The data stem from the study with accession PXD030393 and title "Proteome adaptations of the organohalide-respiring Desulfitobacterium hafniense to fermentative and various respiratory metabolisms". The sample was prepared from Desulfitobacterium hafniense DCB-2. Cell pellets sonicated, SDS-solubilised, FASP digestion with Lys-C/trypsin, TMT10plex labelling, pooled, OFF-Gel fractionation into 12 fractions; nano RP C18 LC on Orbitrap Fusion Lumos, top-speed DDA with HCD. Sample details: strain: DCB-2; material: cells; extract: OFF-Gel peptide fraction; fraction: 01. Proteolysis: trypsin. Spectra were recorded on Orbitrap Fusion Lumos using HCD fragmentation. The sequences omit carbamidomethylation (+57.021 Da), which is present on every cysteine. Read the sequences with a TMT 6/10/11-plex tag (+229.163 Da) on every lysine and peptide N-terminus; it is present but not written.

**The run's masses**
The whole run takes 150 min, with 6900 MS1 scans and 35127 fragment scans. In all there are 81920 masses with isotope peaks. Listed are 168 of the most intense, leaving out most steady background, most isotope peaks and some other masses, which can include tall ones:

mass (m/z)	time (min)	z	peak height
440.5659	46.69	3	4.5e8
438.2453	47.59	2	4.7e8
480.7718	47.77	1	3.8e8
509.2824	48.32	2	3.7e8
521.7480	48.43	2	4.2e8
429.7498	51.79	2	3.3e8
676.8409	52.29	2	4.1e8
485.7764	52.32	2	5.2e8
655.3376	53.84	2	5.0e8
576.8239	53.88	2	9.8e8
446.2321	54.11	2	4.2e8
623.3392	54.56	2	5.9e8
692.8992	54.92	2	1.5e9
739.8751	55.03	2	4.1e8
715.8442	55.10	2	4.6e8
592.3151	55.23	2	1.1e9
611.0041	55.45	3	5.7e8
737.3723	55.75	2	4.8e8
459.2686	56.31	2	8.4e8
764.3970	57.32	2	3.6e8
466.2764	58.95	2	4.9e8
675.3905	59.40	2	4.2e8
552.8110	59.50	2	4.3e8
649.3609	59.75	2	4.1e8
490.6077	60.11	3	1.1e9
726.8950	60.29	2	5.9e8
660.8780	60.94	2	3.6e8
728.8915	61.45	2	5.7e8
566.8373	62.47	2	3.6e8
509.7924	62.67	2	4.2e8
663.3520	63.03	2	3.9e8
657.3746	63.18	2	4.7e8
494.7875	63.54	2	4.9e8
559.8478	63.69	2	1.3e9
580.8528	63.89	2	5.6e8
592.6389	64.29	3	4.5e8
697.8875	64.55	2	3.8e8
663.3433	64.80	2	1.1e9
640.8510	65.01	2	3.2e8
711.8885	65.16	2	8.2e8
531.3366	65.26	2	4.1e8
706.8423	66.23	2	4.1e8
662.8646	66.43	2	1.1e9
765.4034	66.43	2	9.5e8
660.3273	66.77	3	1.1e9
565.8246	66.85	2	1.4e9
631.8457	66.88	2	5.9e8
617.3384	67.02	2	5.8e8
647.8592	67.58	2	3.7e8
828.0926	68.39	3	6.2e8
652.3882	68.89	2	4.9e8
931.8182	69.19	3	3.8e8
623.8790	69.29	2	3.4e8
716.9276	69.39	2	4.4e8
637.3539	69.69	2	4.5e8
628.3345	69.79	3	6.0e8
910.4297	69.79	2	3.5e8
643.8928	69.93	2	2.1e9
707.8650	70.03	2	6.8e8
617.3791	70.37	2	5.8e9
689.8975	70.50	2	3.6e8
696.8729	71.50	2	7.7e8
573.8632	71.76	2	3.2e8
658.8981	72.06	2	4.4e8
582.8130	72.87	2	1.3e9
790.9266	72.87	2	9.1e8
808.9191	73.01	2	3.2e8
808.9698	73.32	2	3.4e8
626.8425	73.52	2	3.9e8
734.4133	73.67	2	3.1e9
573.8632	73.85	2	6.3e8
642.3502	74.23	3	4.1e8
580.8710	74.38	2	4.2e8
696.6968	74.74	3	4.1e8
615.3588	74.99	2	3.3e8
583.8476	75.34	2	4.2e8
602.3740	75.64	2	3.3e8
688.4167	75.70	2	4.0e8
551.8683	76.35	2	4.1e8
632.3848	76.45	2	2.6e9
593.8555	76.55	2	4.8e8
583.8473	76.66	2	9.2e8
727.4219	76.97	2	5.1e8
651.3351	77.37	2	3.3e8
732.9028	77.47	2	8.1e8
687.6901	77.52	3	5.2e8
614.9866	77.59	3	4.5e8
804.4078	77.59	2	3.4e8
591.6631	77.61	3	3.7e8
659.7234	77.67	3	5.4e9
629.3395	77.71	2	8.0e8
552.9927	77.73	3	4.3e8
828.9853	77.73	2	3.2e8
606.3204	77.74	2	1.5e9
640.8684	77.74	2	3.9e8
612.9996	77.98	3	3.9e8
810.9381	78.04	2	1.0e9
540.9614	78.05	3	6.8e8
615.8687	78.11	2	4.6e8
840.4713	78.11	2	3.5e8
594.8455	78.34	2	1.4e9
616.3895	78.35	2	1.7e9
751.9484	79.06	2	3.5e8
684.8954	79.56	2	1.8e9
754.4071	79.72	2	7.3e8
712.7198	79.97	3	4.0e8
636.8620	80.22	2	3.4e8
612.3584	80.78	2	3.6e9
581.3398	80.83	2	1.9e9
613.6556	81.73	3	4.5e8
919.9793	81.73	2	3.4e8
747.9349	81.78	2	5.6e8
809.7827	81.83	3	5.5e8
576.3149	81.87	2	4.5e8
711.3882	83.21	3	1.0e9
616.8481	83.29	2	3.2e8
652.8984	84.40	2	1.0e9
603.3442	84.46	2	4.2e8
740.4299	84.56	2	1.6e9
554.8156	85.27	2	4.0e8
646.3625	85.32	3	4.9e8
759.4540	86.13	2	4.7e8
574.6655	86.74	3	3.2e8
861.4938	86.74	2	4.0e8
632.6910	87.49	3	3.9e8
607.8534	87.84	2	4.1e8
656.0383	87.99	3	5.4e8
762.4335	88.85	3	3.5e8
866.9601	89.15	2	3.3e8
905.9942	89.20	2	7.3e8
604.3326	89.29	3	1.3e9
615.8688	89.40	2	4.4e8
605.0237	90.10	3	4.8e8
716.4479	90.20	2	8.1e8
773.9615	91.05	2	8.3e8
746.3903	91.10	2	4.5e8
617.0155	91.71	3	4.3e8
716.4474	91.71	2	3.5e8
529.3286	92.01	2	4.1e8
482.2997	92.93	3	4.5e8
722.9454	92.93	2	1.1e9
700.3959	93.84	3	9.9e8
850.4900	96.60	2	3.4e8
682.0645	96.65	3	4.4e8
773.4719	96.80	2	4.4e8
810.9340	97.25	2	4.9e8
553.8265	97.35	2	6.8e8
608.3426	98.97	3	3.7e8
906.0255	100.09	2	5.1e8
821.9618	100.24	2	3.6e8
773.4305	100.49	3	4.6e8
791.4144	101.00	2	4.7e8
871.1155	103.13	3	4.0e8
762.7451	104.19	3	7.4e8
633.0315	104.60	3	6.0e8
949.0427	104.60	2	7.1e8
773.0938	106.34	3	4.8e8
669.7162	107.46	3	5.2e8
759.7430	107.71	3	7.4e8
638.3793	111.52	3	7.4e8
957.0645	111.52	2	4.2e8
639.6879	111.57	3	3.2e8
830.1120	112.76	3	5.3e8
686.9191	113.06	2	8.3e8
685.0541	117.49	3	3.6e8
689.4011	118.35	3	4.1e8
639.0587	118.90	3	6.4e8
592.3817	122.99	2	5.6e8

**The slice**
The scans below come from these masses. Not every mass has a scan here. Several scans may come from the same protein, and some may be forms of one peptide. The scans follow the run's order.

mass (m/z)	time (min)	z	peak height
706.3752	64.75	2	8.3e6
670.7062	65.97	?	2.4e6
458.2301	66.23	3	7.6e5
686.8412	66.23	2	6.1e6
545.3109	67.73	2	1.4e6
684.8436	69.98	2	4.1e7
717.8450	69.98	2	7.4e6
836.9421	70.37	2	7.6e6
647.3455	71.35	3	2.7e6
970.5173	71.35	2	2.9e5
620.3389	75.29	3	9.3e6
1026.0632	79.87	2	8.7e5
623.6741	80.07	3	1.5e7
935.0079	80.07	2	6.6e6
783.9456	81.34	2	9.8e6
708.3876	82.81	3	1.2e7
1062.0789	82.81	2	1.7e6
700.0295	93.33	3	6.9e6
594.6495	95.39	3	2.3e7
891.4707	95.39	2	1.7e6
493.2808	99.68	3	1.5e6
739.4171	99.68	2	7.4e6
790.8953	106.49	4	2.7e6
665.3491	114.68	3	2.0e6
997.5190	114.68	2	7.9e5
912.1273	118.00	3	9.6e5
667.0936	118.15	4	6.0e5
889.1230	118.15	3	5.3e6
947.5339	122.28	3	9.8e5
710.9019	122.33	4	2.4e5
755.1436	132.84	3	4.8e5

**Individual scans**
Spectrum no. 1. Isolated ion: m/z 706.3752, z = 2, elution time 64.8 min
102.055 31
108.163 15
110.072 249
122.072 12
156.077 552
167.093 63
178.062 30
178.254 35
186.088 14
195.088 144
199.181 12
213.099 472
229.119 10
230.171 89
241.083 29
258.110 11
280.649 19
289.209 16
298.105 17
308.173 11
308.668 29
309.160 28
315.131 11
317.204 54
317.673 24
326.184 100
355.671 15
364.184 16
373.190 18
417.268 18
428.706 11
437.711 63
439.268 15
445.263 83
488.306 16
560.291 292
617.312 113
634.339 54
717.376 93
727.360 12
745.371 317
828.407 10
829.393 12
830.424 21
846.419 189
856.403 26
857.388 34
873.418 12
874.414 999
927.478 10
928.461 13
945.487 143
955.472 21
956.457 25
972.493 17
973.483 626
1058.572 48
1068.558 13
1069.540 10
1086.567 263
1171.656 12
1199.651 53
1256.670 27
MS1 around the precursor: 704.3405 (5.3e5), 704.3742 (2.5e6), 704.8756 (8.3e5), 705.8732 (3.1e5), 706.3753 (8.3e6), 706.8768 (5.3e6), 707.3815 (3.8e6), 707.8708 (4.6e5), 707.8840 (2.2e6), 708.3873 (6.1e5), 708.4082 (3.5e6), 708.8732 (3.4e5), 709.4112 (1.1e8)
Matched peaks: 156.077 = y1 +H | 213.099 = y2 +G | 326.184 = y3 +I | 439.268 = y4 +I | 317.204 = b1 +S | 445.263 = b2 +Q | 560.291 = b3 +D | 617.312 = b4 +G | 745.371 = b5 +Q | 874.414 = b6 +E | 973.483 = b7 +V | 1086.567 = b8 +I | 1199.651 = b9 +I | 1256.670 = b10 +G | 195.088 = y2-18 | 308.173 = y3-18 | 727.360 = b5-18 | 856.403 = b6-18 | 857.388 = b6-17 | 955.472 = b7-18 | 956.457 = b7-17 | 1068.558 = b8-18 | 1069.540 = b8-17 | 289.209 = a1 | 417.268 = a2 | 717.376 = a5 | 846.419 = a6 | 945.487 = a7 | 1058.572 = a8 | 1171.656 = a9 | 186.088 = GQ internal | 229.119 = EV internal | 258.110 = QE internal | 315.131 = GQE internal | 102.055 = imm. E | 110.072 = imm. H | 230.171 = whole tag
Ranked matches:
1. SQDGQEVIIGH (99%)
From: GCN5-related N-acetyltransferase (Dhaf_1377, B8G2B5)

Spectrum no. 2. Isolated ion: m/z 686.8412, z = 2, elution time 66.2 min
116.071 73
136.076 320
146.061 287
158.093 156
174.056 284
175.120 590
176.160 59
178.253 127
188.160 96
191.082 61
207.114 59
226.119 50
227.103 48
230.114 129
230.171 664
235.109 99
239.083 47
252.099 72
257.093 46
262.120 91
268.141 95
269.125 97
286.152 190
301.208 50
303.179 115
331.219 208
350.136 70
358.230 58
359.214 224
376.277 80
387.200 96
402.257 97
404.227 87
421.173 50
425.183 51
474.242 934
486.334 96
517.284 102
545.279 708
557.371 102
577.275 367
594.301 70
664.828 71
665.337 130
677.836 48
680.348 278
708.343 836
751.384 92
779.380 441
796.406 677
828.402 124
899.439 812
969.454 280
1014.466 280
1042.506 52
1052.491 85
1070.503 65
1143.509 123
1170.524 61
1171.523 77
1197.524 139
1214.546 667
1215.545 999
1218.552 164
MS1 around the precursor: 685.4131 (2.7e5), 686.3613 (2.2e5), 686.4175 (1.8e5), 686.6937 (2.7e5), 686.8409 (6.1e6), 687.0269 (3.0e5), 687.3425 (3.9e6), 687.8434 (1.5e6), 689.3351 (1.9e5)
Matched peaks: 175.120 = y1 +R | 303.179 = y2 +Q | 404.227 = y3 +T | 594.301 = y4 +W(kyn) | 665.337 = y5 +A | 828.402 = y6 +Y | 899.439 = y7 +A | 1014.466 = y8 +D | 359.214 = b1 +E | 474.242 = b2 +D | 545.279 = b3 +A | 708.343 = b4 +Y | 779.380 = b5 +A | 969.454 = b6 +W(kyn) | 1070.503 = b7 +T | 158.093 = y1-17 | 286.152 = y2-17 | 387.200 = y3-17 | 577.275 = y4-17 | 1052.491 = b7-18 | 331.219 = a1 | 517.284 = a3 | 680.348 = a4 | 751.384 = a5 | 1042.506 = a7 | 677.836 = prec-18(2+) | 207.114 = AY-28 internal | 230.114 = TQ internal | 235.109 = AY internal | 262.120 = AW(kyn) internal | 350.136 = DAY internal | 421.173 = DAYA internal | 425.183 = YAW(kyn) internal | 136.076 = imm. Y | 230.171 = whole tag
Ranked matches:
1. EDAYAW(kyn)TQR (90%)
From: Adenylosuccinate lyase (Dhaf_1473, B8FP00)

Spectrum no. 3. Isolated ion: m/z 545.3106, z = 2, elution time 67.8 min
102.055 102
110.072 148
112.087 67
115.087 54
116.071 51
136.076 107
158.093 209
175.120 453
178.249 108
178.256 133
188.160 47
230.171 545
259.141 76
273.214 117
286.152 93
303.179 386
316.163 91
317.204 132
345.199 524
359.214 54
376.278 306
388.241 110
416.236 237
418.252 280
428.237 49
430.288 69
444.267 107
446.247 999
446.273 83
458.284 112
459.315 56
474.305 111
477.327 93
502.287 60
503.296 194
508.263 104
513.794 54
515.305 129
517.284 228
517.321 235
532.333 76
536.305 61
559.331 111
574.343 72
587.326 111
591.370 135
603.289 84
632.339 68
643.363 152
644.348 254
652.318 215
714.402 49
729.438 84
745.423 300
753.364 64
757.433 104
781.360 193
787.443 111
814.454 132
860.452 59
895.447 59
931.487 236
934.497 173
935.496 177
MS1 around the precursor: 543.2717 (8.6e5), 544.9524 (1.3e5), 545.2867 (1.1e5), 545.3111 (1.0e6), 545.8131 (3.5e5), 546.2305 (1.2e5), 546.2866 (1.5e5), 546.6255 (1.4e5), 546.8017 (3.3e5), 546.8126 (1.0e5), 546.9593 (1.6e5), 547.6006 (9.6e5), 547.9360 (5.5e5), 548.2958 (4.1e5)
Matched peaks: 175.120 = y1 +R | 446.273 = y4 +LGT | 503.296 = y5 +G | 632.339 = y6 +E | 745.423 = y7 +I | 345.199 = b1 +D | 458.284 = b2 +I | 587.326 = b3 +E | 644.348 = b4 +G | 757.433 = b5 +L | 814.454 = b6 +G | 158.093 = y1-17 | 259.141 = y2-17 | 316.163 = y3-17 | 317.204 = a1 | 430.288 = a2 | 559.331 = a3 | 729.438 = a5 | 536.305 = prec-18(2+) | 102.055 = imm. E | 112.087 = imm. R-17 | 230.171 = whole tag
Ranked matches:
1. DIEGLGTR (99%)
From: Radical SAM domain protein (Dhaf_0021, B8FXY5)

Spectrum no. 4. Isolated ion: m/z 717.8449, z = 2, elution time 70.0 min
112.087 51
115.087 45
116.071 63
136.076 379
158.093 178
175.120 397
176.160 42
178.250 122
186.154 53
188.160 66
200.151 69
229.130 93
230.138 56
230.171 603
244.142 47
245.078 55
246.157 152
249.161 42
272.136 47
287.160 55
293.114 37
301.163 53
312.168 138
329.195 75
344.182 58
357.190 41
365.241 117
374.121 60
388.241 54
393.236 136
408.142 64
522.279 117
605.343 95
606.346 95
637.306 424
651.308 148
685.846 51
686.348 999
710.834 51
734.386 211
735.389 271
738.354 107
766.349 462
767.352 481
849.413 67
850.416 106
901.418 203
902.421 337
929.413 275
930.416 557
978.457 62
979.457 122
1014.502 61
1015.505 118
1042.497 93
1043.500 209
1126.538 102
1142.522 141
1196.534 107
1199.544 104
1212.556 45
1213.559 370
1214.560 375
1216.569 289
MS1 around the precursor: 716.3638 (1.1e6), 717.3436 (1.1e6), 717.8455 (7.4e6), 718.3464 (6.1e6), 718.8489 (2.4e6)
Matched peaks: 175.120 = y1 +R | 246.157 = y2 +A | 393.236 = b1 +Y | 522.279 = b2 +E | 637.306 = b3 +D | 766.349 = b4 +E | 929.413 = b5 +Y | 1042.497 = b6 +L | 158.093 = y1-17 | 229.130 = y2-17 | 329.195 = y3-64 | 605.343 = y5-64 | 734.386 = y6-64 | 849.413 = y7-64 | 978.457 = y8-64 | 365.241 = a1 | 738.354 = a4 | 901.418 = a5 | 1014.502 = a6 | 685.846 = prec-64(2+) | 374.121 = EDE internal | 408.142 = DEY internal | 112.087 = imm. R-17 | 136.076 = imm. Y | 230.171 = whole tag
Ranked matches:
1. YEDEYLM(ox)AR (98%)
From: GCN5-related N-acetyltransferase (Dhaf_1377, B8G2B5)

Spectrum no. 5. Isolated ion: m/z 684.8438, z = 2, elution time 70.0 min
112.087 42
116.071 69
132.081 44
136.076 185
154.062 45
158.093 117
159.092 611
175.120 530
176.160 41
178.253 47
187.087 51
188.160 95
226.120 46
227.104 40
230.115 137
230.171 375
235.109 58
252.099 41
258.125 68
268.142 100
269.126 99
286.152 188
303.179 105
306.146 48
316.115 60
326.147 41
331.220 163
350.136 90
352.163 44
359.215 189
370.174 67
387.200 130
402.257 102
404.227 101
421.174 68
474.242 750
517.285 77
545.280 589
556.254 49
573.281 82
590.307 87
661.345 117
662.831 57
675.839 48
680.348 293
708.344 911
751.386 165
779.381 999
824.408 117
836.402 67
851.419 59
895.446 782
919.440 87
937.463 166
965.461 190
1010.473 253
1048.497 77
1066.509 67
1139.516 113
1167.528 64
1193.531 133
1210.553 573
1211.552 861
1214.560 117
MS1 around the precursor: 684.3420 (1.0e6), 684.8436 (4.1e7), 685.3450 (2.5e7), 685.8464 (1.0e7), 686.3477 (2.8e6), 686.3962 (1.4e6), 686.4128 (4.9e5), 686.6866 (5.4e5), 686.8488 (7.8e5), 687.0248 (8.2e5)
Relative to scan 2, the neutral mass is about 3.99 Da lighter. Recurring here: scan 2's b1, b2, b3, b4, b5, y1, y2 and y3. Moved by the same mass: scan 2's b6 to 965.461, b7 to 1066.509, y4 to 590.307, y5 to 661.345, y6 to 824.408.
Matched peaks: 175.120 = y1 +R | 303.179 = y2 +Q | 404.227 = y3 +T | 590.307 = y4 +W | 661.345 = y5 +A | 824.408 = y6 +Y | 895.446 = y7 +A | 1010.473 = y8 +D | 359.215 = b1 +E | 474.242 = b2 +D | 545.280 = b3 +A | 708.344 = b4 +Y | 779.381 = b5 +A | 965.461 = b6 +W | 1066.509 = b7 +T | 158.093 = y1-17 | 286.152 = y2-17 | 387.200 = y3-17 | 573.281 = y4-17 | 1048.497 = b7-18 | 331.220 = a1 | 517.285 = a3 | 680.348 = a4 | 751.386 = a5 | 937.463 = a6 | 675.839 = prec-18(2+) | 230.115 = TQ internal | 235.109 = AY internal | 258.125 = AW internal | 306.146 = AYA internal | 350.136 = DAY internal | 421.174 = DAYA internal | 112.087 = imm. R-17 | 136.076 = imm. Y | 159.092 = imm. W | 230.171 = whole tag
Ranked matches:
1. EDAYAWTQR (99%)
From: Adenylosuccinate lyase (Dhaf_1473, B8FP00)

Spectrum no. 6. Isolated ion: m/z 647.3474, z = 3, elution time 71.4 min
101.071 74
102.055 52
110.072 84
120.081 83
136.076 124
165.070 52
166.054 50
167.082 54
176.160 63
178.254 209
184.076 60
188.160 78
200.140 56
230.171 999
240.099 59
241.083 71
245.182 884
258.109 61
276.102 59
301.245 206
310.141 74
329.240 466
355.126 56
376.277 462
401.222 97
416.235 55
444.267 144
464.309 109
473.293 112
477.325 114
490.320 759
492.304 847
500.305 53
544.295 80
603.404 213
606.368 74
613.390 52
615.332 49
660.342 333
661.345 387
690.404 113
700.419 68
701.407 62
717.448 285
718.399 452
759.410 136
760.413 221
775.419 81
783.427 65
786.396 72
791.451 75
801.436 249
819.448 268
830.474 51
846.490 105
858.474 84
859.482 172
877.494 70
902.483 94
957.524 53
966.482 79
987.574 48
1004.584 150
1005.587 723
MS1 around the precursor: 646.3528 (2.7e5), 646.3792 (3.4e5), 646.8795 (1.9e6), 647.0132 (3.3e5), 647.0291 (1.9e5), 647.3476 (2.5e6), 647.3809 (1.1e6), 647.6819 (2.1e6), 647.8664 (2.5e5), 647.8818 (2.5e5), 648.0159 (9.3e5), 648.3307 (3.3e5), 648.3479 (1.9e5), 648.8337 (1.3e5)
Matched peaks: 376.277 = y1 +K | 490.320 = y2 +N | 603.404 = y3 +I | 717.448 = y4 +N | 846.490 = y5 +E | 329.240 = b1 +V | 492.304 = b2 +Y | 718.399 = b4 +PE | 819.448 = b5 +T | 966.482 = b6 +M(ox) | 473.293 = y2-17 | 700.419 = y4-17 | 957.524 = y6-17 | 801.436 = b5-18 | 902.483 = b6-64 | 301.245 = a1 | 464.309 = a2 | 690.404 = a4 | 791.451 = a5 | 240.099 = QE-18 internal | 258.109 = QE internal | 276.102 = M(ox)Q internal | 101.071 = imm. Q | 102.055 = imm. E | 136.076 = imm. Y | 230.171 = whole tag
Ranked matches:
1. VYPETM(ox)QENINK (99%)
From: Adenylosuccinate lyase (Dhaf_1473, B8FP00)

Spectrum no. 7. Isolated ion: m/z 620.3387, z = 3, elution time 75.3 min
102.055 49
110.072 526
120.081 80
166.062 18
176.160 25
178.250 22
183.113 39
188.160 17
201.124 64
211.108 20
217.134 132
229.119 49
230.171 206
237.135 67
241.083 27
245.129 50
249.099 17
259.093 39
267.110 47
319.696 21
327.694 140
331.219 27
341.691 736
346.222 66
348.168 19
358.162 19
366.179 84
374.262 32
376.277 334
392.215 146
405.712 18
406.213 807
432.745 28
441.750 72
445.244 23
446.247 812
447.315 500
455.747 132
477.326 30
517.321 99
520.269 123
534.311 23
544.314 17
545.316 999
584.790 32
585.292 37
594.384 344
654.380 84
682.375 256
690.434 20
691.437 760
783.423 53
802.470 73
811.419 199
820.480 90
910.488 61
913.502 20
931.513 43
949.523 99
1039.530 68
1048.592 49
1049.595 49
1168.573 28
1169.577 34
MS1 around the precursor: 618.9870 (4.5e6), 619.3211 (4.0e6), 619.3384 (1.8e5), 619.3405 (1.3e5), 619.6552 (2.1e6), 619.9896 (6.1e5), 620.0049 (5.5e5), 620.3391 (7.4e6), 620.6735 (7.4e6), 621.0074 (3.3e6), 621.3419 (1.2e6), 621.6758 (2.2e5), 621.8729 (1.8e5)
Matched peaks: 376.277 = y1 +K | 447.315 = y2 +A | 594.384 = y3 +F | 691.437 = y4 +P | 346.222 = y4(2+) | 820.480 = y5 +E | 949.523 = y6 +E | 1048.592 = y7 +V | 331.219 = b1 +T | 446.247 = b2 +D | 545.316 = b3 +V | 682.375 = b4 +H | 341.691 = b4(2+) | 811.419 = b5 +E | 406.213 = b5(2+) | 910.488 = b6 +V | 455.747 = b6(2+) | 1039.530 = b7 +E | 520.269 = b7(2+) | 1168.573 = b8 +E | 584.790 = b8(2+) | 802.470 = y5-18 | 931.513 = y6-18 | 517.321 = a3 | 654.380 = a4 | 783.423 = a5 | 201.124 = EV-28 internal | 211.108 = EV-18 internal | 217.134 = PF-28 internal | 229.119 = EV internal | 237.135 = VH internal | 241.083 = EE-18 internal | 245.129 = PF internal | 249.099 = HE-18 internal | 259.093 = EE internal | 267.110 = HE internal | 348.168 = VHE-18 internal | 358.162 = EVE internal | 366.179 = VHE internal | 102.055 = imm. E | 110.072 = imm. H | 120.081 = imm. F | 230.171 = whole tag | 585.292 = b8(2+)+i | 1049.595 = y7+i | 1169.577 = b8+i
Ranked matches:
1. TDVHEVEEPFAK (99%)
From: Adenylosuccinate lyase (Dhaf_1473, B8FP00)

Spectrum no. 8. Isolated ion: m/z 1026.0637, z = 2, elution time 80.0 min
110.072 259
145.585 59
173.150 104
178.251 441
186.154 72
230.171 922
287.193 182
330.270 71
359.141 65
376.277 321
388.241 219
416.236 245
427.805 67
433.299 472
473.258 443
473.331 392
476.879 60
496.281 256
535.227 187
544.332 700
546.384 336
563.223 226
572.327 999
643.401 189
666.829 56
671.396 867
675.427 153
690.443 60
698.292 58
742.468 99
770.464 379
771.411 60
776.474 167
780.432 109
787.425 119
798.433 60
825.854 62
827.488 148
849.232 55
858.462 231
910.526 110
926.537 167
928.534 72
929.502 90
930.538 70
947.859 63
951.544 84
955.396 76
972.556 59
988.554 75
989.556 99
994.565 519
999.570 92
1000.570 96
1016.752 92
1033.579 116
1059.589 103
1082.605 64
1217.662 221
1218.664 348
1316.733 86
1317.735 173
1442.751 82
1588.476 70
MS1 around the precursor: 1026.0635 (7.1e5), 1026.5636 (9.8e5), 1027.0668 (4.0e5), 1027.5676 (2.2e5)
Matched peaks: 376.277 = y1 +K | 433.299 = y2 +G | 546.384 = y3 +I | 675.427 = y4 +E | 776.474 = y5 +T | 287.193 = b1 +G | 416.236 = b2 +E | 473.258 = b3 +G | 572.327 = b4 +V | 671.396 = b5 +V | 770.464 = b6 +V | 827.488 = b7 +G | 928.534 = b8 +T | 999.570 = b9 +A | 988.554 = y7-64 | 1059.589 = y8-64 | 1217.662 = y10-64 | 1316.733 = y11-64 | 910.526 = b8-18 | 1082.605 = b10-64 | 388.241 = a2 | 544.332 = a4 | 643.401 = a5 | 742.468 = a6 | 230.171 = whole tag | 1000.570 = b9+i
Ranked matches:
1. GEGVVVGTAM(ox)ETEIGK (99%)
From: P-type Ca(2+) transporter (Dhaf_2380, B8FTH5)

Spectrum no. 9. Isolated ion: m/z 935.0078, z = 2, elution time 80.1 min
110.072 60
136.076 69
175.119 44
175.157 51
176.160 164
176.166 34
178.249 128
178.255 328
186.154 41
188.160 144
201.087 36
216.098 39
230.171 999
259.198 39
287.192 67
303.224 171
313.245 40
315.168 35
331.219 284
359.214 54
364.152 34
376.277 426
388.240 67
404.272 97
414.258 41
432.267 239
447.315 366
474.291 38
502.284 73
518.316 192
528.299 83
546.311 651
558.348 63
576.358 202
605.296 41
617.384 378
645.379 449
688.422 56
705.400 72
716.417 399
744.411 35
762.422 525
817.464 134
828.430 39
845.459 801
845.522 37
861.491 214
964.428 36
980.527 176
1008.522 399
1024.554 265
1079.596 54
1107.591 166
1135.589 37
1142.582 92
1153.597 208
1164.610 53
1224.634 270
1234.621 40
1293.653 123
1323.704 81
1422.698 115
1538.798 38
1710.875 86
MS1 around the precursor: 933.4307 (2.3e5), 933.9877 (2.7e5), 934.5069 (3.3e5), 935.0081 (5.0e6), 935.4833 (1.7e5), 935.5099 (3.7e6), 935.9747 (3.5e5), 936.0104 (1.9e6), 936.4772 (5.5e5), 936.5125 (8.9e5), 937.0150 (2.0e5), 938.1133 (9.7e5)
Matched peaks: 376.277 = y1 +K | 447.315 = y2 +A | 576.358 = y3 +E | 705.400 = y4 +E | 762.422 = y5 +G | 861.491 = y6 +V | 1024.554 = y7 +Y | 1153.597 = y8 +E | 1224.634 = y9 +A | 1323.704 = y10 +V | 1538.798 = y12 +TN | 331.219 = b1 +T | 432.267 = b2 +T | 546.311 = b3 +N | 645.379 = b4 +V | 716.417 = b5 +A | 845.459 = b6 +E | 1008.522 = b7 +Y | 1107.591 = b8 +V | 1164.610 = b9 +G | 1293.653 = b10 +E | 1422.698 = b11 +E | 558.348 = y3-18 | 744.411 = y5-18 | 1135.589 = y8-18 | 414.258 = b2-18 | 528.299 = b3-18 | 828.430 = b6-17 | 303.224 = a1 | 404.272 = a2 | 518.316 = a3 | 617.384 = a4 | 688.422 = a5 | 817.464 = a6 | 980.527 = a7 | 1079.596 = a8 | 201.087 = AE internal | 216.098 = TN internal | 315.168 = TNV internal | 364.152 = AEY internal | 136.076 = imm. Y | 230.171 = whole tag
Ranked matches:
1. TTNVAEYVGEEAK (99%)
From: Adenylosuccinate lyase (Dhaf_1473, B8FP00)

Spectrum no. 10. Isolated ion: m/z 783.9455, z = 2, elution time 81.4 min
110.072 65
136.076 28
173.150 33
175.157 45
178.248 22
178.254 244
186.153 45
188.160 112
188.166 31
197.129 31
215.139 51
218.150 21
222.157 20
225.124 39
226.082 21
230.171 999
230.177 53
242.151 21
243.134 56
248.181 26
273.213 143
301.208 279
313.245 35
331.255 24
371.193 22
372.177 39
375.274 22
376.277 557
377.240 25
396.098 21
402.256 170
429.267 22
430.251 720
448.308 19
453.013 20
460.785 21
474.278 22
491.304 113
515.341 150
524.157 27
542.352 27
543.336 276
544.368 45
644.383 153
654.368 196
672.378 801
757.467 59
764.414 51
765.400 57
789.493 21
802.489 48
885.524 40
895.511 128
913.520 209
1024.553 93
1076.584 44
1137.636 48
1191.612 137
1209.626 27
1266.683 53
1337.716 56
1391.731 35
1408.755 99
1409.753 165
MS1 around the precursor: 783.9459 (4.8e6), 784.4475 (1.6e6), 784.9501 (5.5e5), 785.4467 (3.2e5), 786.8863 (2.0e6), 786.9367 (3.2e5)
Matched peaks: 376.277 = y1 +K | 491.304 = y2 +D | 654.368 = y3 +Y | 895.511 = y5 +IQ | 1024.553 = y6 +E | 1137.636 = y7 +I | 1266.683 = y8 +E | 301.208 = b1 +A | 430.251 = b2 +E | 543.336 = b3 +I | 672.378 = b4 +E | 913.520 = b6 +IQ | 1076.584 = b7 +Y | 1191.612 = b8 +D | 474.278 = y2-17 | 764.414 = y4-18 | 765.400 = y4-17 | 273.213 = a1 | 402.256 = a2 | 515.341 = a3 | 644.383 = a4 | 885.524 = a6 | 215.139 = EI-28 internal | 225.124 = EI-18 internal | 242.151 = IQ internal | 243.134 = EI internal | 371.193 = EIQ internal | 372.177 = EIE internal | 136.076 = imm. Y | 230.171 = whole tag
Ranked matches:
1. AEIEIQYDK (99%)
From: Hydrogenase expression/formation protein HypD (Dhaf_3634, B8FQW4)

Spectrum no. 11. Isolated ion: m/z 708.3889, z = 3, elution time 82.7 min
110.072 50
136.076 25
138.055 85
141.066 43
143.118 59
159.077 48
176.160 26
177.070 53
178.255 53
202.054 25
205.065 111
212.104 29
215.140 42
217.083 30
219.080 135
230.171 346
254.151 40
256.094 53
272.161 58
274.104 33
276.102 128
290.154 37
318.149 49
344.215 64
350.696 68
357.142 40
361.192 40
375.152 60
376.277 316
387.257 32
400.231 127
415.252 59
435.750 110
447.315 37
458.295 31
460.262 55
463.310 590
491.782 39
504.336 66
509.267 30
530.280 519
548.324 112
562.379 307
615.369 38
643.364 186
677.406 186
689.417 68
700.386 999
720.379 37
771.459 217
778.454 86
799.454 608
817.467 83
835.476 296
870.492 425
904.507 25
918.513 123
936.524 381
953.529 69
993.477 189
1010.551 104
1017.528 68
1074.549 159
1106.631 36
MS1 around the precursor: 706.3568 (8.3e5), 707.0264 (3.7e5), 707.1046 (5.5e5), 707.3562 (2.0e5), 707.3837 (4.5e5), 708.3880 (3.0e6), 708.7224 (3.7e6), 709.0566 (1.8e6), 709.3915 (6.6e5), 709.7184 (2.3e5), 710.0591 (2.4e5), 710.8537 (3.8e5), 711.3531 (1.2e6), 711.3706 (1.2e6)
Matched peaks: 376.277 = y1 +K | 463.310 = y2 +S | 562.379 = y3 +V | 677.406 = y4 +D | 778.454 = y5 +T | 835.476 = y6 +G | 936.524 = y7 +T | 1106.631 = y9 +GI | 344.215 = b1 +N | 415.252 = b2 +A | 530.280 = b3 +D | 643.364 = b4 +I | 700.386 = b5 +G | 799.454 = b6 +V | 870.492 = b7 +A | 1017.528 = b8 +M(ox) | 1074.549 = b9 +G | 817.467 = y6-18 | 918.513 = y7-18 | 953.529 = b8-64 | 1010.551 = b9-64 | 387.257 = a2 | 615.369 = a4 | 771.459 = a6 | 141.066 = TG-18 internal | 159.077 = TG internal | 177.070 = M(ox)G-28 internal | 205.065 = M(ox)G internal | 215.140 = IT internal | 217.083 = TD internal | 219.080 = AM(ox) internal | 254.151 = GIT-18 internal | 256.094 = GTD-18 internal | 272.161 = GIT internal | 274.104 = GTD internal | 276.102 = AM(ox)G internal | 318.149 = VAM(ox) internal | 375.152 = TGTD internal | 230.171 = whole tag
Ranked matches:
1. NADIGVAM(ox)GITGTDVSK (99%)
From: P-type Ca(2+) transporter (Dhaf_2380, B8FTH5)

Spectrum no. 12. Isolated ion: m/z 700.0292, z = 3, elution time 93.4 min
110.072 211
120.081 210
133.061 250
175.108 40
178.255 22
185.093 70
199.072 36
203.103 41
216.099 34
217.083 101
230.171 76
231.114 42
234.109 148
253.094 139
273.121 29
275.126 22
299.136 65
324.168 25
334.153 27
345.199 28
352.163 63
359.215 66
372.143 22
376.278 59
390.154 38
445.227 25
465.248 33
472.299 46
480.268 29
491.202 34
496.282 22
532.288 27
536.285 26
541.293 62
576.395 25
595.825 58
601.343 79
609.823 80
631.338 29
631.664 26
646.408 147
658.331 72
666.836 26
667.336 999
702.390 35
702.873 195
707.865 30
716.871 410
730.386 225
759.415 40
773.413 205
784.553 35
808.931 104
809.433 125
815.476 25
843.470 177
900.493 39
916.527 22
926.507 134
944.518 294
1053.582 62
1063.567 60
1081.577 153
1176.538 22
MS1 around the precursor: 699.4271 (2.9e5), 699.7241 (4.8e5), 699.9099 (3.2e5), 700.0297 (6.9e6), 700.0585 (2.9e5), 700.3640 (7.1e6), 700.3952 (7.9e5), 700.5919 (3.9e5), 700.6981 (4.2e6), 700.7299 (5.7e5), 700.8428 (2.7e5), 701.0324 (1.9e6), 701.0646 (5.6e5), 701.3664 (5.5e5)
Matched peaks: 133.061 = y1 +N | 234.109 = y2 +T | 359.215 = b1 +E | 472.299 = b2 +I | 601.343 = b3 +E | 730.386 = b4 +E | 843.470 = b5 +I | 944.518 = b6 +T | 1081.577 = b7 +H | 541.293 = b7(2+) | 609.823 = b8(2+) +H | 667.336 = b9(2+) +D | 716.871 = b10(2+) +V | 773.413 = b11(2+) +L | 808.931 = b12(2+) +A | 216.099 = y2-18 | 217.083 = y2-17 | 926.507 = b6-18 | 1063.567 = b7-18 | 532.288 = b7-18(2+) | 658.331 = b9-18(2+) | 707.865 = b10-18(2+) | 702.390 = a4 | 815.476 = a5 | 916.527 = a6 | 1053.582 = a7 | 175.108 = TT-28 internal | 185.093 = TT-18 internal | 203.103 = TT internal | 253.094 = HD internal | 275.126 = HH internal | 352.163 = HDV internal | 390.154 = HHD internal | 465.248 = HDVL internal | 491.202 = THHD internal | 110.072 = imm. H | 120.081 = imm. F | 230.171 = whole tag | 809.433 = b12(2+)+i
Ranked matches:
1. EIEEITHHDVLAFTTN (99%)
From: Adenylosuccinate lyase (Dhaf_1473, B8FP00)

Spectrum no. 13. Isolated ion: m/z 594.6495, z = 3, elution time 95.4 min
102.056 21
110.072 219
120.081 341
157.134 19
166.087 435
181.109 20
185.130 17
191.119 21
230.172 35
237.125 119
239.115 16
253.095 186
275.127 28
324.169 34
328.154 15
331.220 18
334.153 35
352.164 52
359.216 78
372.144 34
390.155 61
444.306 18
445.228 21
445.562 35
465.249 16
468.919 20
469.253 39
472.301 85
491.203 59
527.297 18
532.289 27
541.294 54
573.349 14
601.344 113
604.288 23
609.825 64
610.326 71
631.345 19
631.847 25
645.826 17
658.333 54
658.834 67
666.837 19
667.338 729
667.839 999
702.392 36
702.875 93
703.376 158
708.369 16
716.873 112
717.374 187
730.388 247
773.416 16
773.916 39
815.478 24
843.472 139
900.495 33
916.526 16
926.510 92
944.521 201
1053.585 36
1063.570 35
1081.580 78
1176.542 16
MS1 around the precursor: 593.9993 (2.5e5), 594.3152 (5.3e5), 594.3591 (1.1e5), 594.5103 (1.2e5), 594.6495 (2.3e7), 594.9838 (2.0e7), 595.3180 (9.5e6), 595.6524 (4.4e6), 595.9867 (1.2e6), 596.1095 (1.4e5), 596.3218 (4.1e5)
Relative to scan 12, the neutral mass is about 316.14 Da lighter. Recurring here: that scan's b5, b6, b7, b7(2+), b8(2+), b9(2+), b10(2+) and b11(2+).
Matched peaks: 166.087 = y1 +F | 237.125 = y2 +A | 359.216 = b1 +E | 472.301 = b2 +I | 601.344 = b3 +E | 730.388 = b4 +E | 843.472 = b5 +I | 944.521 = b6 +T | 1081.580 = b7 +H | 541.294 = b7(2+) | 609.825 = b8(2+) +H | 667.338 = b9(2+) +D | 716.873 = b10(2+) +V | 773.416 = b11(2+) +L | 926.510 = b6-18 | 1063.570 = b7-18 | 532.289 = b7-18(2+) | 658.333 = b9-18(2+) | 331.220 = a1 | 444.306 = a2 | 573.349 = a3 | 702.392 = a4 | 815.478 = a5 | 916.526 = a6 | 1053.585 = a7 | 157.134 = LA-28 internal | 185.130 = LA internal | 239.115 = TH internal | 253.095 = HD internal | 275.127 = HH internal | 352.164 = HDV internal | 390.155 = HHD internal | 465.249 = HDVL internal | 491.203 = THHD internal | 102.056 = imm. E | 110.072 = imm. H | 120.081 = imm. F | 230.172 = whole tag | 610.326 = b8(2+)+i | 658.834 = b9-18(2+)+i | 667.839 = b9(2+)+i | 717.374 = b10(2+)+i
Ranked matches:
1. EIEEITHHDVLAF (99%)
From: Adenylosuccinate lyase (Dhaf_1473, B8FP00)

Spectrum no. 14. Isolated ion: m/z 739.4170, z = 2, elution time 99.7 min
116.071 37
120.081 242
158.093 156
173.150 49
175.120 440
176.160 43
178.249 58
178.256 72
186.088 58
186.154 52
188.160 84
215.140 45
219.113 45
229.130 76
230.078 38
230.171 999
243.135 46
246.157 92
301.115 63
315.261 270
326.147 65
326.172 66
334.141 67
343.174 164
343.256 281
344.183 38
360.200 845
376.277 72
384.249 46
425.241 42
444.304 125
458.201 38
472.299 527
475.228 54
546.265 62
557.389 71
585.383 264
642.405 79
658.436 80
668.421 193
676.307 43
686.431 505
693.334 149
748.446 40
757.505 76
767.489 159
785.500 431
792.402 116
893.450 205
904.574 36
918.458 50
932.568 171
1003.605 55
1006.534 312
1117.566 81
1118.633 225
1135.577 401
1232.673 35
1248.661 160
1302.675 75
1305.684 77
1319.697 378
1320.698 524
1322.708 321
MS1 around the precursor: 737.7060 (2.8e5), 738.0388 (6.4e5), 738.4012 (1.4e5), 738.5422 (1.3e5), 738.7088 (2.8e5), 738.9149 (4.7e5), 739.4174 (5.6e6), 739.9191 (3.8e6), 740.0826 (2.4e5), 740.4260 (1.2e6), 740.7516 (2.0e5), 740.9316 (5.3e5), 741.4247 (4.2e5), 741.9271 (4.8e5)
Matched peaks: 175.120 = y1 +R | 246.157 = y2 +A | 360.200 = y3 +N | 475.228 = y4 +D | 546.265 = y5 +A | 693.334 = y6 +F | 792.402 = y7 +V | 893.450 = y8 +T | 1006.534 = y9 +L | 1135.577 = y10 +E | 343.256 = b1 +I | 472.299 = b2 +E | 585.383 = b3 +L | 686.431 = b4 +T | 785.500 = b5 +V | 932.568 = b6 +F | 1003.605 = b7 +A | 1118.633 = b8 +D | 1232.673 = b9 +N | 158.093 = y1-17 | 229.130 = y2-17 | 343.174 = y3-17 | 458.201 = y4-17 | 676.307 = y6-17 | 1117.566 = y10-18 | 668.421 = b4-18 | 767.489 = b5-18 | 315.261 = a1 | 444.304 = a2 | 557.389 = a3 | 658.436 = a4 | 757.505 = a5 | 904.574 = a6 | 186.088 = NA internal | 215.140 = LT internal | 219.113 = FA internal | 230.078 = DN internal | 243.135 = EL internal | 301.115 = ADN internal | 326.172 = ELT-18 internal | 334.141 = FAD internal | 344.183 = ELT internal | 120.081 = imm. F | 230.171 = whole tag
Ranked matches:
1. IELTVFADNAR (99%)
From: GCN5-related N-acetyltransferase (Dhaf_1377, B8G2B5)

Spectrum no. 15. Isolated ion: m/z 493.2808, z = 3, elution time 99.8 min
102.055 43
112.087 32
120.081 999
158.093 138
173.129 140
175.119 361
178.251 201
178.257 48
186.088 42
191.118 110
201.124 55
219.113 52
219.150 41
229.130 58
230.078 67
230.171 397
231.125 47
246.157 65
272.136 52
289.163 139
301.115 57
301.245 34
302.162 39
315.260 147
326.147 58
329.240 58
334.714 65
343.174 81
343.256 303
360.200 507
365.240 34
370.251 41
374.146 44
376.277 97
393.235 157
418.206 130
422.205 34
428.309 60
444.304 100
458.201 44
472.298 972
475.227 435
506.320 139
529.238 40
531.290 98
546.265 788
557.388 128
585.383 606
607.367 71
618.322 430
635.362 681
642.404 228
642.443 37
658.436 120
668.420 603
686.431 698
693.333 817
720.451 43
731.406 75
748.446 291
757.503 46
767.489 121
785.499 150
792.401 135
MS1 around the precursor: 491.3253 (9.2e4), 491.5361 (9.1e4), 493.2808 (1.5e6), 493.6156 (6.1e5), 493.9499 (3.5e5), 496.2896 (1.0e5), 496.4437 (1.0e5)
The same neutral mass as scan 14, at another charge and at about the same time. Recurring here: that scan's b5, y1, y2, y3, y4, y5, y6 and y7.
Matched peaks: 175.119 = y1 +R | 246.157 = y2 +A | 360.200 = y3 +N | 475.227 = y4 +D | 546.265 = y5 +A | 693.333 = y6 +F | 792.401 = y7 +V | 343.256 = b1 +I | 472.298 = b2 +E | 585.383 = b3 +L | 686.431 = b4 +T | 785.499 = b5 +V | 158.093 = y1-17 | 229.130 = y2-17 | 343.174 = y3-17 | 458.201 = y4-17 | 529.238 = y5-17 | 668.420 = b4-18 | 767.489 = b5-18 | 315.260 = a1 | 444.304 = a2 | 557.388 = a3 | 658.436 = a4 | 757.503 = a5 | 173.129 = TV-28 internal | 186.088 = NA internal | 191.118 = FA-28 internal | 201.124 = TV internal | 219.113 = FA internal | 230.078 = DN internal | 301.115 = ADN internal | 102.055 = imm. E | 112.087 = imm. R-17 | 120.081 = imm. F | 230.171 = whole tag
Ranked matches:
1. IELTVFADNAR (99%)
From: GCN5-related N-acetyltransferase (Dhaf_1377, B8G2B5)

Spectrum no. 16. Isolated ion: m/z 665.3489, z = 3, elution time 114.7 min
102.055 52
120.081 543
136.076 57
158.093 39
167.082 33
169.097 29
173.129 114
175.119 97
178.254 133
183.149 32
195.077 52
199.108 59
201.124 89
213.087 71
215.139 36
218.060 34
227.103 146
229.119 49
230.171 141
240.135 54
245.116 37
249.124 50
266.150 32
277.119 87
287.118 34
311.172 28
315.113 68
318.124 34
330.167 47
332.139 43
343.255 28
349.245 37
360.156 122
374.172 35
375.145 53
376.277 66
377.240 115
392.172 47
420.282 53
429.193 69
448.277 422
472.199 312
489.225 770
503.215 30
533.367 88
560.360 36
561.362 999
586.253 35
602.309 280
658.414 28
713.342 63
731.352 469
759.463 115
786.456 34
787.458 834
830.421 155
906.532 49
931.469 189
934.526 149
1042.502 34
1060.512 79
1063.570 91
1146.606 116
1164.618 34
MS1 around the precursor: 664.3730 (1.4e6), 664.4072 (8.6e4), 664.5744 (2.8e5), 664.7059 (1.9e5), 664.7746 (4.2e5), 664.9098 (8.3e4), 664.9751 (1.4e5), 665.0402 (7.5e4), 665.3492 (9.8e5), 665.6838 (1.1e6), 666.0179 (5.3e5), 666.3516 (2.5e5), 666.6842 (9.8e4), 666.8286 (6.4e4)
Matched peaks: 175.119 = y1 +R | 392.172 = y3 +GC | 489.225 = y4 +P | 245.116 = y4(2+) | 602.309 = y5 +I | 731.352 = y6 +E | 830.421 = y7 +V | 931.469 = y8 +T | 1060.512 = y9 +E | 377.240 = b1 +F | 448.277 = b2 +A | 561.362 = b3 +L | 658.414 = b4 +P | 787.458 = b5 +E | 934.526 = b6 +F | 1063.570 = b7 +E | 1164.618 = b8 +T | 158.093 = y1-17 | 318.124 = y2-17 | 375.145 = y3-17 | 472.199 = y4-17 | 713.342 = y6-18 | 1042.502 = y9-18 | 1146.606 = b8-18 | 349.245 = a1 | 420.282 = a2 | 533.367 = a3 | 759.463 = a5 | 906.532 = a6 | 173.129 = TV-28 internal | 199.108 = PE-28 internal | 201.124 = TV internal | 218.060 = GC internal | 227.103 = PE internal | 229.119 = VE internal | 249.124 = EF-28 internal | 277.119 = EF internal | 315.113 = PGC internal | 330.167 = ETV internal | 374.172 = PEF internal | 503.215 = PEFE internal | 102.055 = imm. E | 120.081 = imm. F | 230.171 = whole tag
Ranked matches:
1. FALPEFETVEIPGCR (99%)
From: Hydrogenase expression/formation protein HypD (Dhaf_3634, B8FQW4)

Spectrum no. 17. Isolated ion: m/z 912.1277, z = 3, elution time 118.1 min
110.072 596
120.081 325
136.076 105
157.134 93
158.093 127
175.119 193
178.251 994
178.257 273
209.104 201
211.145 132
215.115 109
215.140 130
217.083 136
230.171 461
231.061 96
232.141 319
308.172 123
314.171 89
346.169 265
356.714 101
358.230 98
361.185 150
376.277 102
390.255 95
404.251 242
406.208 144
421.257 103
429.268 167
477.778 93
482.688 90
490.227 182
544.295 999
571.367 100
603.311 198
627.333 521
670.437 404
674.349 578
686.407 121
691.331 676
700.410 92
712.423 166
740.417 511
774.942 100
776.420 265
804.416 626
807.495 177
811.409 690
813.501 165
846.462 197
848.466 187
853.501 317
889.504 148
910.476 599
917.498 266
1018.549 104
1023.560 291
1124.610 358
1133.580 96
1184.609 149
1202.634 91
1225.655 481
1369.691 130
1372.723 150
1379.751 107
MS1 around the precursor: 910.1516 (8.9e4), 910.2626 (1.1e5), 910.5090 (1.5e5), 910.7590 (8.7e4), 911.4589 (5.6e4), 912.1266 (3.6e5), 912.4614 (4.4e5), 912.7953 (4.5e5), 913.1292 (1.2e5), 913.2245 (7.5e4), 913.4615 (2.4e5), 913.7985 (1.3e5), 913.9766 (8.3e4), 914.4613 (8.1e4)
Matched peaks: 175.119 = y1 +R | 232.141 = y2 +G | 361.185 = y3 +E | 490.227 = y4 +E | 603.311 = y5 +I | 674.349 = y6 +A | 811.409 = y7 +H | 406.208 = y7(2+) | 910.476 = y8 +V | 1023.560 = y9 +I | 1124.610 = y10 +T | 1225.655 = y11 +T | 1372.723 = y12 +F | 358.230 = b2 +GA | 429.268 = b3 +A | 544.295 = b4 +D | 691.331 = b5 +M(ox) | 804.416 = b6 +I | 917.498 = b7 +L | 1018.549 = b8 +T | 1133.580 = b9 +D | 158.093 = y1-17 | 215.115 = y2-17 | 627.333 = b5-64 | 740.417 = b6-64 | 853.501 = b7-64 | 1184.609 = b10-64 | 776.420 = a6 | 889.504 = a7 | 209.104 = HA internal | 215.140 = LT internal | 217.083 = TD internal | 231.061 = DD internal | 308.172 = VHA internal | 314.171 = AIE internal | 421.257 = IVHA internal | 110.072 = imm. H | 120.081 = imm. F | 230.171 = whole tag
Ranked matches:
1. GAADM(ox)ILTDDNFTTIVHAIEEGR (99%)
From: P-type Ca(2+) transporter (Dhaf_2380, B8FTH5)

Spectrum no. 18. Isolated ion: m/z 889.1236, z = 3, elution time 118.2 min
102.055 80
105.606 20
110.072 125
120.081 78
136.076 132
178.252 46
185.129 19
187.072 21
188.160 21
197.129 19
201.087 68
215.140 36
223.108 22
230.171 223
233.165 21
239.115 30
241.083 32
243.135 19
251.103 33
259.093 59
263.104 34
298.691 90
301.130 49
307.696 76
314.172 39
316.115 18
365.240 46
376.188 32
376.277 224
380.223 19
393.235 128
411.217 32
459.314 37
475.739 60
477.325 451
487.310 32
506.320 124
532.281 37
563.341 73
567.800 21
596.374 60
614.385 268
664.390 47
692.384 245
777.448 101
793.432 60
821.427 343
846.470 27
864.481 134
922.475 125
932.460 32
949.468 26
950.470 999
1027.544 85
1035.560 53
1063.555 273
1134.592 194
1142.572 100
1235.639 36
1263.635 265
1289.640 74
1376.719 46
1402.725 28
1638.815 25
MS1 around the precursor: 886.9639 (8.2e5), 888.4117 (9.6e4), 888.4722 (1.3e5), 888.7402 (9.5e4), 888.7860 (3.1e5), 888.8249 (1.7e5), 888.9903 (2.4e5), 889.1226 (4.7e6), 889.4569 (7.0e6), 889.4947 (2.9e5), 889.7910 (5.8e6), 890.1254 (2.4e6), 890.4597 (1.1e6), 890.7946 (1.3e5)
Matched peaks: 376.277 = y1 +K | 477.325 = y2 +T | 614.385 = y3 +H | 307.696 = y3(2+) | 777.448 = y4 +Y | 864.481 = y5 +S | 1027.544 = y6 +Y | 1142.572 = y7 +D | 1289.640 = y8 +F | 1402.725 = y9 +L | 393.235 = b1 +Y | 506.320 = b2 +L | 563.341 = b3 +G | 692.384 = b4 +E | 821.427 = b5 +E | 950.470 = b6 +E | 1063.555 = b7 +I | 1134.592 = b8 +A | 1263.635 = b9 +E | 1376.719 = b10 +L | 1638.815 = b12 +FD | 459.314 = y2-18 | 596.374 = y3-18 | 298.691 = y3-18(2+) | 380.223 = y4-18(2+) | 846.470 = y5-18 | 932.460 = b6-18 | 365.240 = a1 | 664.390 = a4 | 793.432 = a5 | 922.475 = a6 | 1035.560 = a7 | 1235.639 = a9 | 185.129 = IA internal | 187.072 = GE internal | 201.087 = AE internal | 215.140 = EI-28 internal | 223.108 = YS-28 internal | 239.115 = HT internal | 241.083 = EE-18 internal | 243.135 = EI internal | 251.103 = YS internal | 259.093 = EE internal | 263.104 = FD internal | 301.130 = YH internal | 314.172 = EIA internal | 316.115 = GEE internal | 376.188 = LFD internal | 102.055 = imm. E | 110.072 = imm. H | 120.081 = imm. F | 136.076 = imm. Y | 230.171 = whole tag
Ranked matches:
1. YLGEEEIAELFDYSYHTK (99%)
From: Adenylosuccinate lyase (Dhaf_1473, B8FP00)

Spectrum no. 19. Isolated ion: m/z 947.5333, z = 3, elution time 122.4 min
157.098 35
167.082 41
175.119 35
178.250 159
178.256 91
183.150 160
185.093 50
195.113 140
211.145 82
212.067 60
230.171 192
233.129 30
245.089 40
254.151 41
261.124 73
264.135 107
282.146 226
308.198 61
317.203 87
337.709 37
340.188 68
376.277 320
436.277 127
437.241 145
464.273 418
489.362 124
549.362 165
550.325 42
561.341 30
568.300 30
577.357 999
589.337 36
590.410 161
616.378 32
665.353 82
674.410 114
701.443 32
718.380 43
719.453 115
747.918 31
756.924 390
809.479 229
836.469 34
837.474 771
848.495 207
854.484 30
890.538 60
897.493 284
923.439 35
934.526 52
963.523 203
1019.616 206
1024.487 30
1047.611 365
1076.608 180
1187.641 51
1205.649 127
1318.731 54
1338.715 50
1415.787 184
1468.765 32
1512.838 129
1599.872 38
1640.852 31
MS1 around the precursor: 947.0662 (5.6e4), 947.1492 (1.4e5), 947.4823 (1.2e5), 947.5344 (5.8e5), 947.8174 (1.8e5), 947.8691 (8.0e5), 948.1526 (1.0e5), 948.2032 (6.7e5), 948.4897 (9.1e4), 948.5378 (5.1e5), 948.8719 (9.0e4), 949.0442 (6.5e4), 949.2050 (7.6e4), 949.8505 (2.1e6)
Matched peaks: 376.277 = y1 +K | 489.362 = y2 +I | 590.410 = y3 +T | 719.453 = y4 +E | 848.495 = y5 +E | 963.523 = y6 +D | 1076.608 = y7 +L | 1205.649 = y8 +E | 1318.731 = y9 +I | 1415.787 = y10 +P | 1512.838 = y11 +P | 756.924 = y11(2+) | 1599.872 = y12 +S | 897.493 = y14(2+) +PP | 317.203 = b1 +S | 464.273 = b2 +F | 577.357 = b3 +L | 674.410 = b4 +P | 837.474 = b5 +Y | 934.526 = b6 +P | 1047.611 = b7 +L | 701.443 = y4-18 | 1187.641 = y8-18 | 747.918 = y11-18(2+) | 436.277 = a2 | 549.362 = a3 | 809.479 = a5 | 1019.616 = a7 | 157.098 = PS-28 internal | 167.082 = PS-18 internal | 183.150 = LP-28 internal | 185.093 = PS internal | 195.113 = PP internal | 211.145 = LP internal | 233.129 = PY-28 internal | 261.124 = PY internal | 264.135 = PPS-18 internal | 282.146 = PPS internal | 308.198 = PLP internal | 340.188 = PIE internal | 437.241 = PPIE internal | 550.325 = PPIEL internal | 568.300 = PIELD internal | 589.337 = PLPPSP internal | 665.353 = PPIELD internal | 230.171 = whole tag
Ranked matches:
1. SFLPYPLPPSPPIELDEETIK (99%)
From: Filamentation induced by cAMP protein Fic (Dhaf_4488, B8FWJ1)

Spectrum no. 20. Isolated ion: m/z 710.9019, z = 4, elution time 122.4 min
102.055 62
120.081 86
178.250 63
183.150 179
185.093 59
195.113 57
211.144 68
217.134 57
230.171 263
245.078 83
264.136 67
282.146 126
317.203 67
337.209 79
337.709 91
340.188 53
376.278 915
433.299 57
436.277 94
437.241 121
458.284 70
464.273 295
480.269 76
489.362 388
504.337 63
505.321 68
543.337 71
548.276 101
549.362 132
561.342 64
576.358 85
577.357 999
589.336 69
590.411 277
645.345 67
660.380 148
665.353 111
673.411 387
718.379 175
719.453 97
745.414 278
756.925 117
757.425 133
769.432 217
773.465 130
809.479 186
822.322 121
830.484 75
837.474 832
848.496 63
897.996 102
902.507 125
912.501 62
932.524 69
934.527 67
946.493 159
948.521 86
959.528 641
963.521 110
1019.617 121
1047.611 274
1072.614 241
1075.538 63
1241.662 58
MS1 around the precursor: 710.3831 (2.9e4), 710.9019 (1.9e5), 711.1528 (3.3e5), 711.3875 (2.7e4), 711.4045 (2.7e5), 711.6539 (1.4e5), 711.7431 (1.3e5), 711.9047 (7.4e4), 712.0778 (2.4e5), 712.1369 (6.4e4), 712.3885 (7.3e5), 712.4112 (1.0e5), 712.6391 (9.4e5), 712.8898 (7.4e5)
Same neutral mass as scan 19, at another charge and at about the same time. The peaks in common include that scan's b7, y1, y2, y3, y4, y5, y6 and y11(2+).
Matched peaks: 376.278 = y1 +K | 489.362 = y2 +I | 590.411 = y3 +T | 719.453 = y4 +E | 848.496 = y5 +E | 963.521 = y6 +D | 756.925 = y11(2+) | 317.203 = b1 +S | 464.273 = b2 +F | 577.357 = b3 +L | 837.474 = b5 +PY | 934.527 = b6 +P | 1047.611 = b7 +L | 830.484 = y5-18 | 946.493 = y6-17 | 436.277 = a2 | 549.362 = a3 | 809.479 = a5 | 1019.617 = a7 | 183.150 = LP-28 internal | 185.093 = PS internal | 195.113 = PP internal | 211.144 = LP internal | 245.078 = DE internal | 264.136 = PPS-18 internal | 282.146 = PPS internal | 340.188 = PIE internal | 437.241 = PPIE internal | 589.336 = PLPPSP internal | 665.353 = PPIELD internal | 102.055 = imm. E | 120.081 = imm. F | 230.171 = whole tag | 757.425 = y11(2+)+i
Ranked matches:
1. SFLPYPLPPSPPIELDEETIK (99%)
From: Filamentation induced by cAMP protein Fic (Dhaf_4488, B8FWJ1)

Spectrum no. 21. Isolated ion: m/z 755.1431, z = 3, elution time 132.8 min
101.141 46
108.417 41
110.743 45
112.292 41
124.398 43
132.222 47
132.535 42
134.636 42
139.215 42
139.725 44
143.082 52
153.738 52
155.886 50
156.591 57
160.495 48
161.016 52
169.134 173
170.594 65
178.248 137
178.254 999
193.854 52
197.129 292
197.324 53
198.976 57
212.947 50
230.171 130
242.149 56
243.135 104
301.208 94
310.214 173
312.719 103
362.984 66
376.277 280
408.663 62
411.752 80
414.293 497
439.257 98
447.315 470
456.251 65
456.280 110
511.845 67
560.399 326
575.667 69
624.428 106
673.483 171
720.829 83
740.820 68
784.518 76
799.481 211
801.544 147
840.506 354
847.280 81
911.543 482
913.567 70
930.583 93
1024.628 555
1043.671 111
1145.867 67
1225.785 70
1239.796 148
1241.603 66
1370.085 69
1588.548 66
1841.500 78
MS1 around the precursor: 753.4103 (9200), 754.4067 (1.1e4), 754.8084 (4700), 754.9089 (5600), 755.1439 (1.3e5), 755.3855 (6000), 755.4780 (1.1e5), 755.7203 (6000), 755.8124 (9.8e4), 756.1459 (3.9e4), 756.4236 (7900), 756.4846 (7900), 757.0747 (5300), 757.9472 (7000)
Matched peaks: no assignments
Ranked matches: no reliable match

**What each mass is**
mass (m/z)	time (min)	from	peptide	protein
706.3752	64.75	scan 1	SQDGQEVIIGH	GCN5-related N-acetyltransferase (B8G2B5)
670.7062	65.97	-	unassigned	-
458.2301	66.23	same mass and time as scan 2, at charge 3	EDAYAW(kyn)TQR	Adenylosuccinate lyase (B8FP00)
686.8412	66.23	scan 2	EDAYAW(kyn)TQR	Adenylosuccinate lyase (B8FP00)
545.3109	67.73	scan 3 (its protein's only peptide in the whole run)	DIEGLGTR	Radical SAM domain protein (B8FXY5) (rests on one peptide)
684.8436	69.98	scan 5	EDAYAWTQR	Adenylosuccinate lyase (B8FP00)
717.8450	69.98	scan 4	YEDEYLM(ox)AR	GCN5-related N-acetyltransferase (B8G2B5)
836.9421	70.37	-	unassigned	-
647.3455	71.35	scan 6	VYPETM(ox)QENINK	Adenylosuccinate lyase (B8FP00)
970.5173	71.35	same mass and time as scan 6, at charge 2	VYPETM(ox)QENINK	Adenylosuccinate lyase (B8FP00)
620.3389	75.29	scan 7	TDVHEVEEPFAK	Adenylosuccinate lyase (B8FP00)
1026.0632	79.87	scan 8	GEGVVVGTAM(ox)ETEIGK	P-type Ca(2+) transporter (B8FTH5)
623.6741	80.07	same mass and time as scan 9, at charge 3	TTNVAEYVGEEAK	Adenylosuccinate lyase (B8FP00)
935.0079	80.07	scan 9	TTNVAEYVGEEAK	Adenylosuccinate lyase (B8FP00)
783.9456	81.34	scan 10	AEIEIQYDK	Hydrogenase expression/formation protein HypD (B8FQW4)
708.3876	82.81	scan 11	NADIGVAM(ox)GITGTDVSK	P-type Ca(2+) transporter (B8FTH5)
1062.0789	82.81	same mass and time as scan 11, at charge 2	NADIGVAM(ox)GITGTDVSK	P-type Ca(2+) transporter (B8FTH5)
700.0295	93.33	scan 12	EIEEITHHDVLAFTTN	Adenylosuccinate lyase (B8FP00)
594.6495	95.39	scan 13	EIEEITHHDVLAF	Adenylosuccinate lyase (B8FP00)
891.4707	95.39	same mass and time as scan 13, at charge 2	EIEEITHHDVLAF	Adenylosuccinate lyase (B8FP00)
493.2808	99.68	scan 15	IELTVFADNAR	GCN5-related N-acetyltransferase (B8G2B5)
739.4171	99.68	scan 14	IELTVFADNAR	GCN5-related N-acetyltransferase (B8G2B5)
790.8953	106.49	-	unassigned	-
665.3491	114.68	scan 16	FALPEFETVEIPGCR	Hydrogenase expression/formation protein HypD (B8FQW4)
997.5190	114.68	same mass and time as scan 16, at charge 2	FALPEFETVEIPGCR	Hydrogenase expression/formation protein HypD (B8FQW4)
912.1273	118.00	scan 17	GAADM(ox)ILTDDNFTTIVHAIEEGR	P-type Ca(2+) transporter (B8FTH5)
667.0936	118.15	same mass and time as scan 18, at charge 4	YLGEEEIAELFDYSYHTK	Adenylosuccinate lyase (B8FP00)
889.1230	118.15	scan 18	YLGEEEIAELFDYSYHTK	Adenylosuccinate lyase (B8FP00)
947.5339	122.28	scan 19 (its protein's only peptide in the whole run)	SFLPYPLPPSPPIELDEETIK	Filamentation induced by cAMP protein Fic (B8FWJ1) (rests on one peptide)
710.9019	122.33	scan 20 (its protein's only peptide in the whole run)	SFLPYPLPPSPPIELDEETIK	Filamentation induced by cAMP protein Fic (B8FWJ1) (rests on one peptide)
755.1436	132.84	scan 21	unassigned	-

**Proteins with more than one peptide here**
- Scans 1, 4, 14 and 15: 3 peptides of GCN5-related N-acetyltransferase (Dhaf_1377, B8G2B5). These scans cover residues 60-70, 121-131 and 157-165 of its 175 residues.
- Scans 2, 5, 6, 7, 9, 12, 13 and 18: 7 peptides of Adenylosuccinate lyase (Dhaf_1473, B8FP00). These scans cover residues 61-86, 246-257, 336-347, 369-377 and 402-419 of its 431 residues.
- Scans 8, 11 and 17: 3 peptides of P-type Ca(2+) transporter (Dhaf_2380, B8FTH5). These scans cover residues 204-219 and 623-662 of its 882 residues.
- Scans 10 and 16: 2 peptides of Hydrogenase expression/formation protein HypD (Dhaf_3634, B8FQW4). These scans cover residues 244-252 and 303-317 of its 367 residues.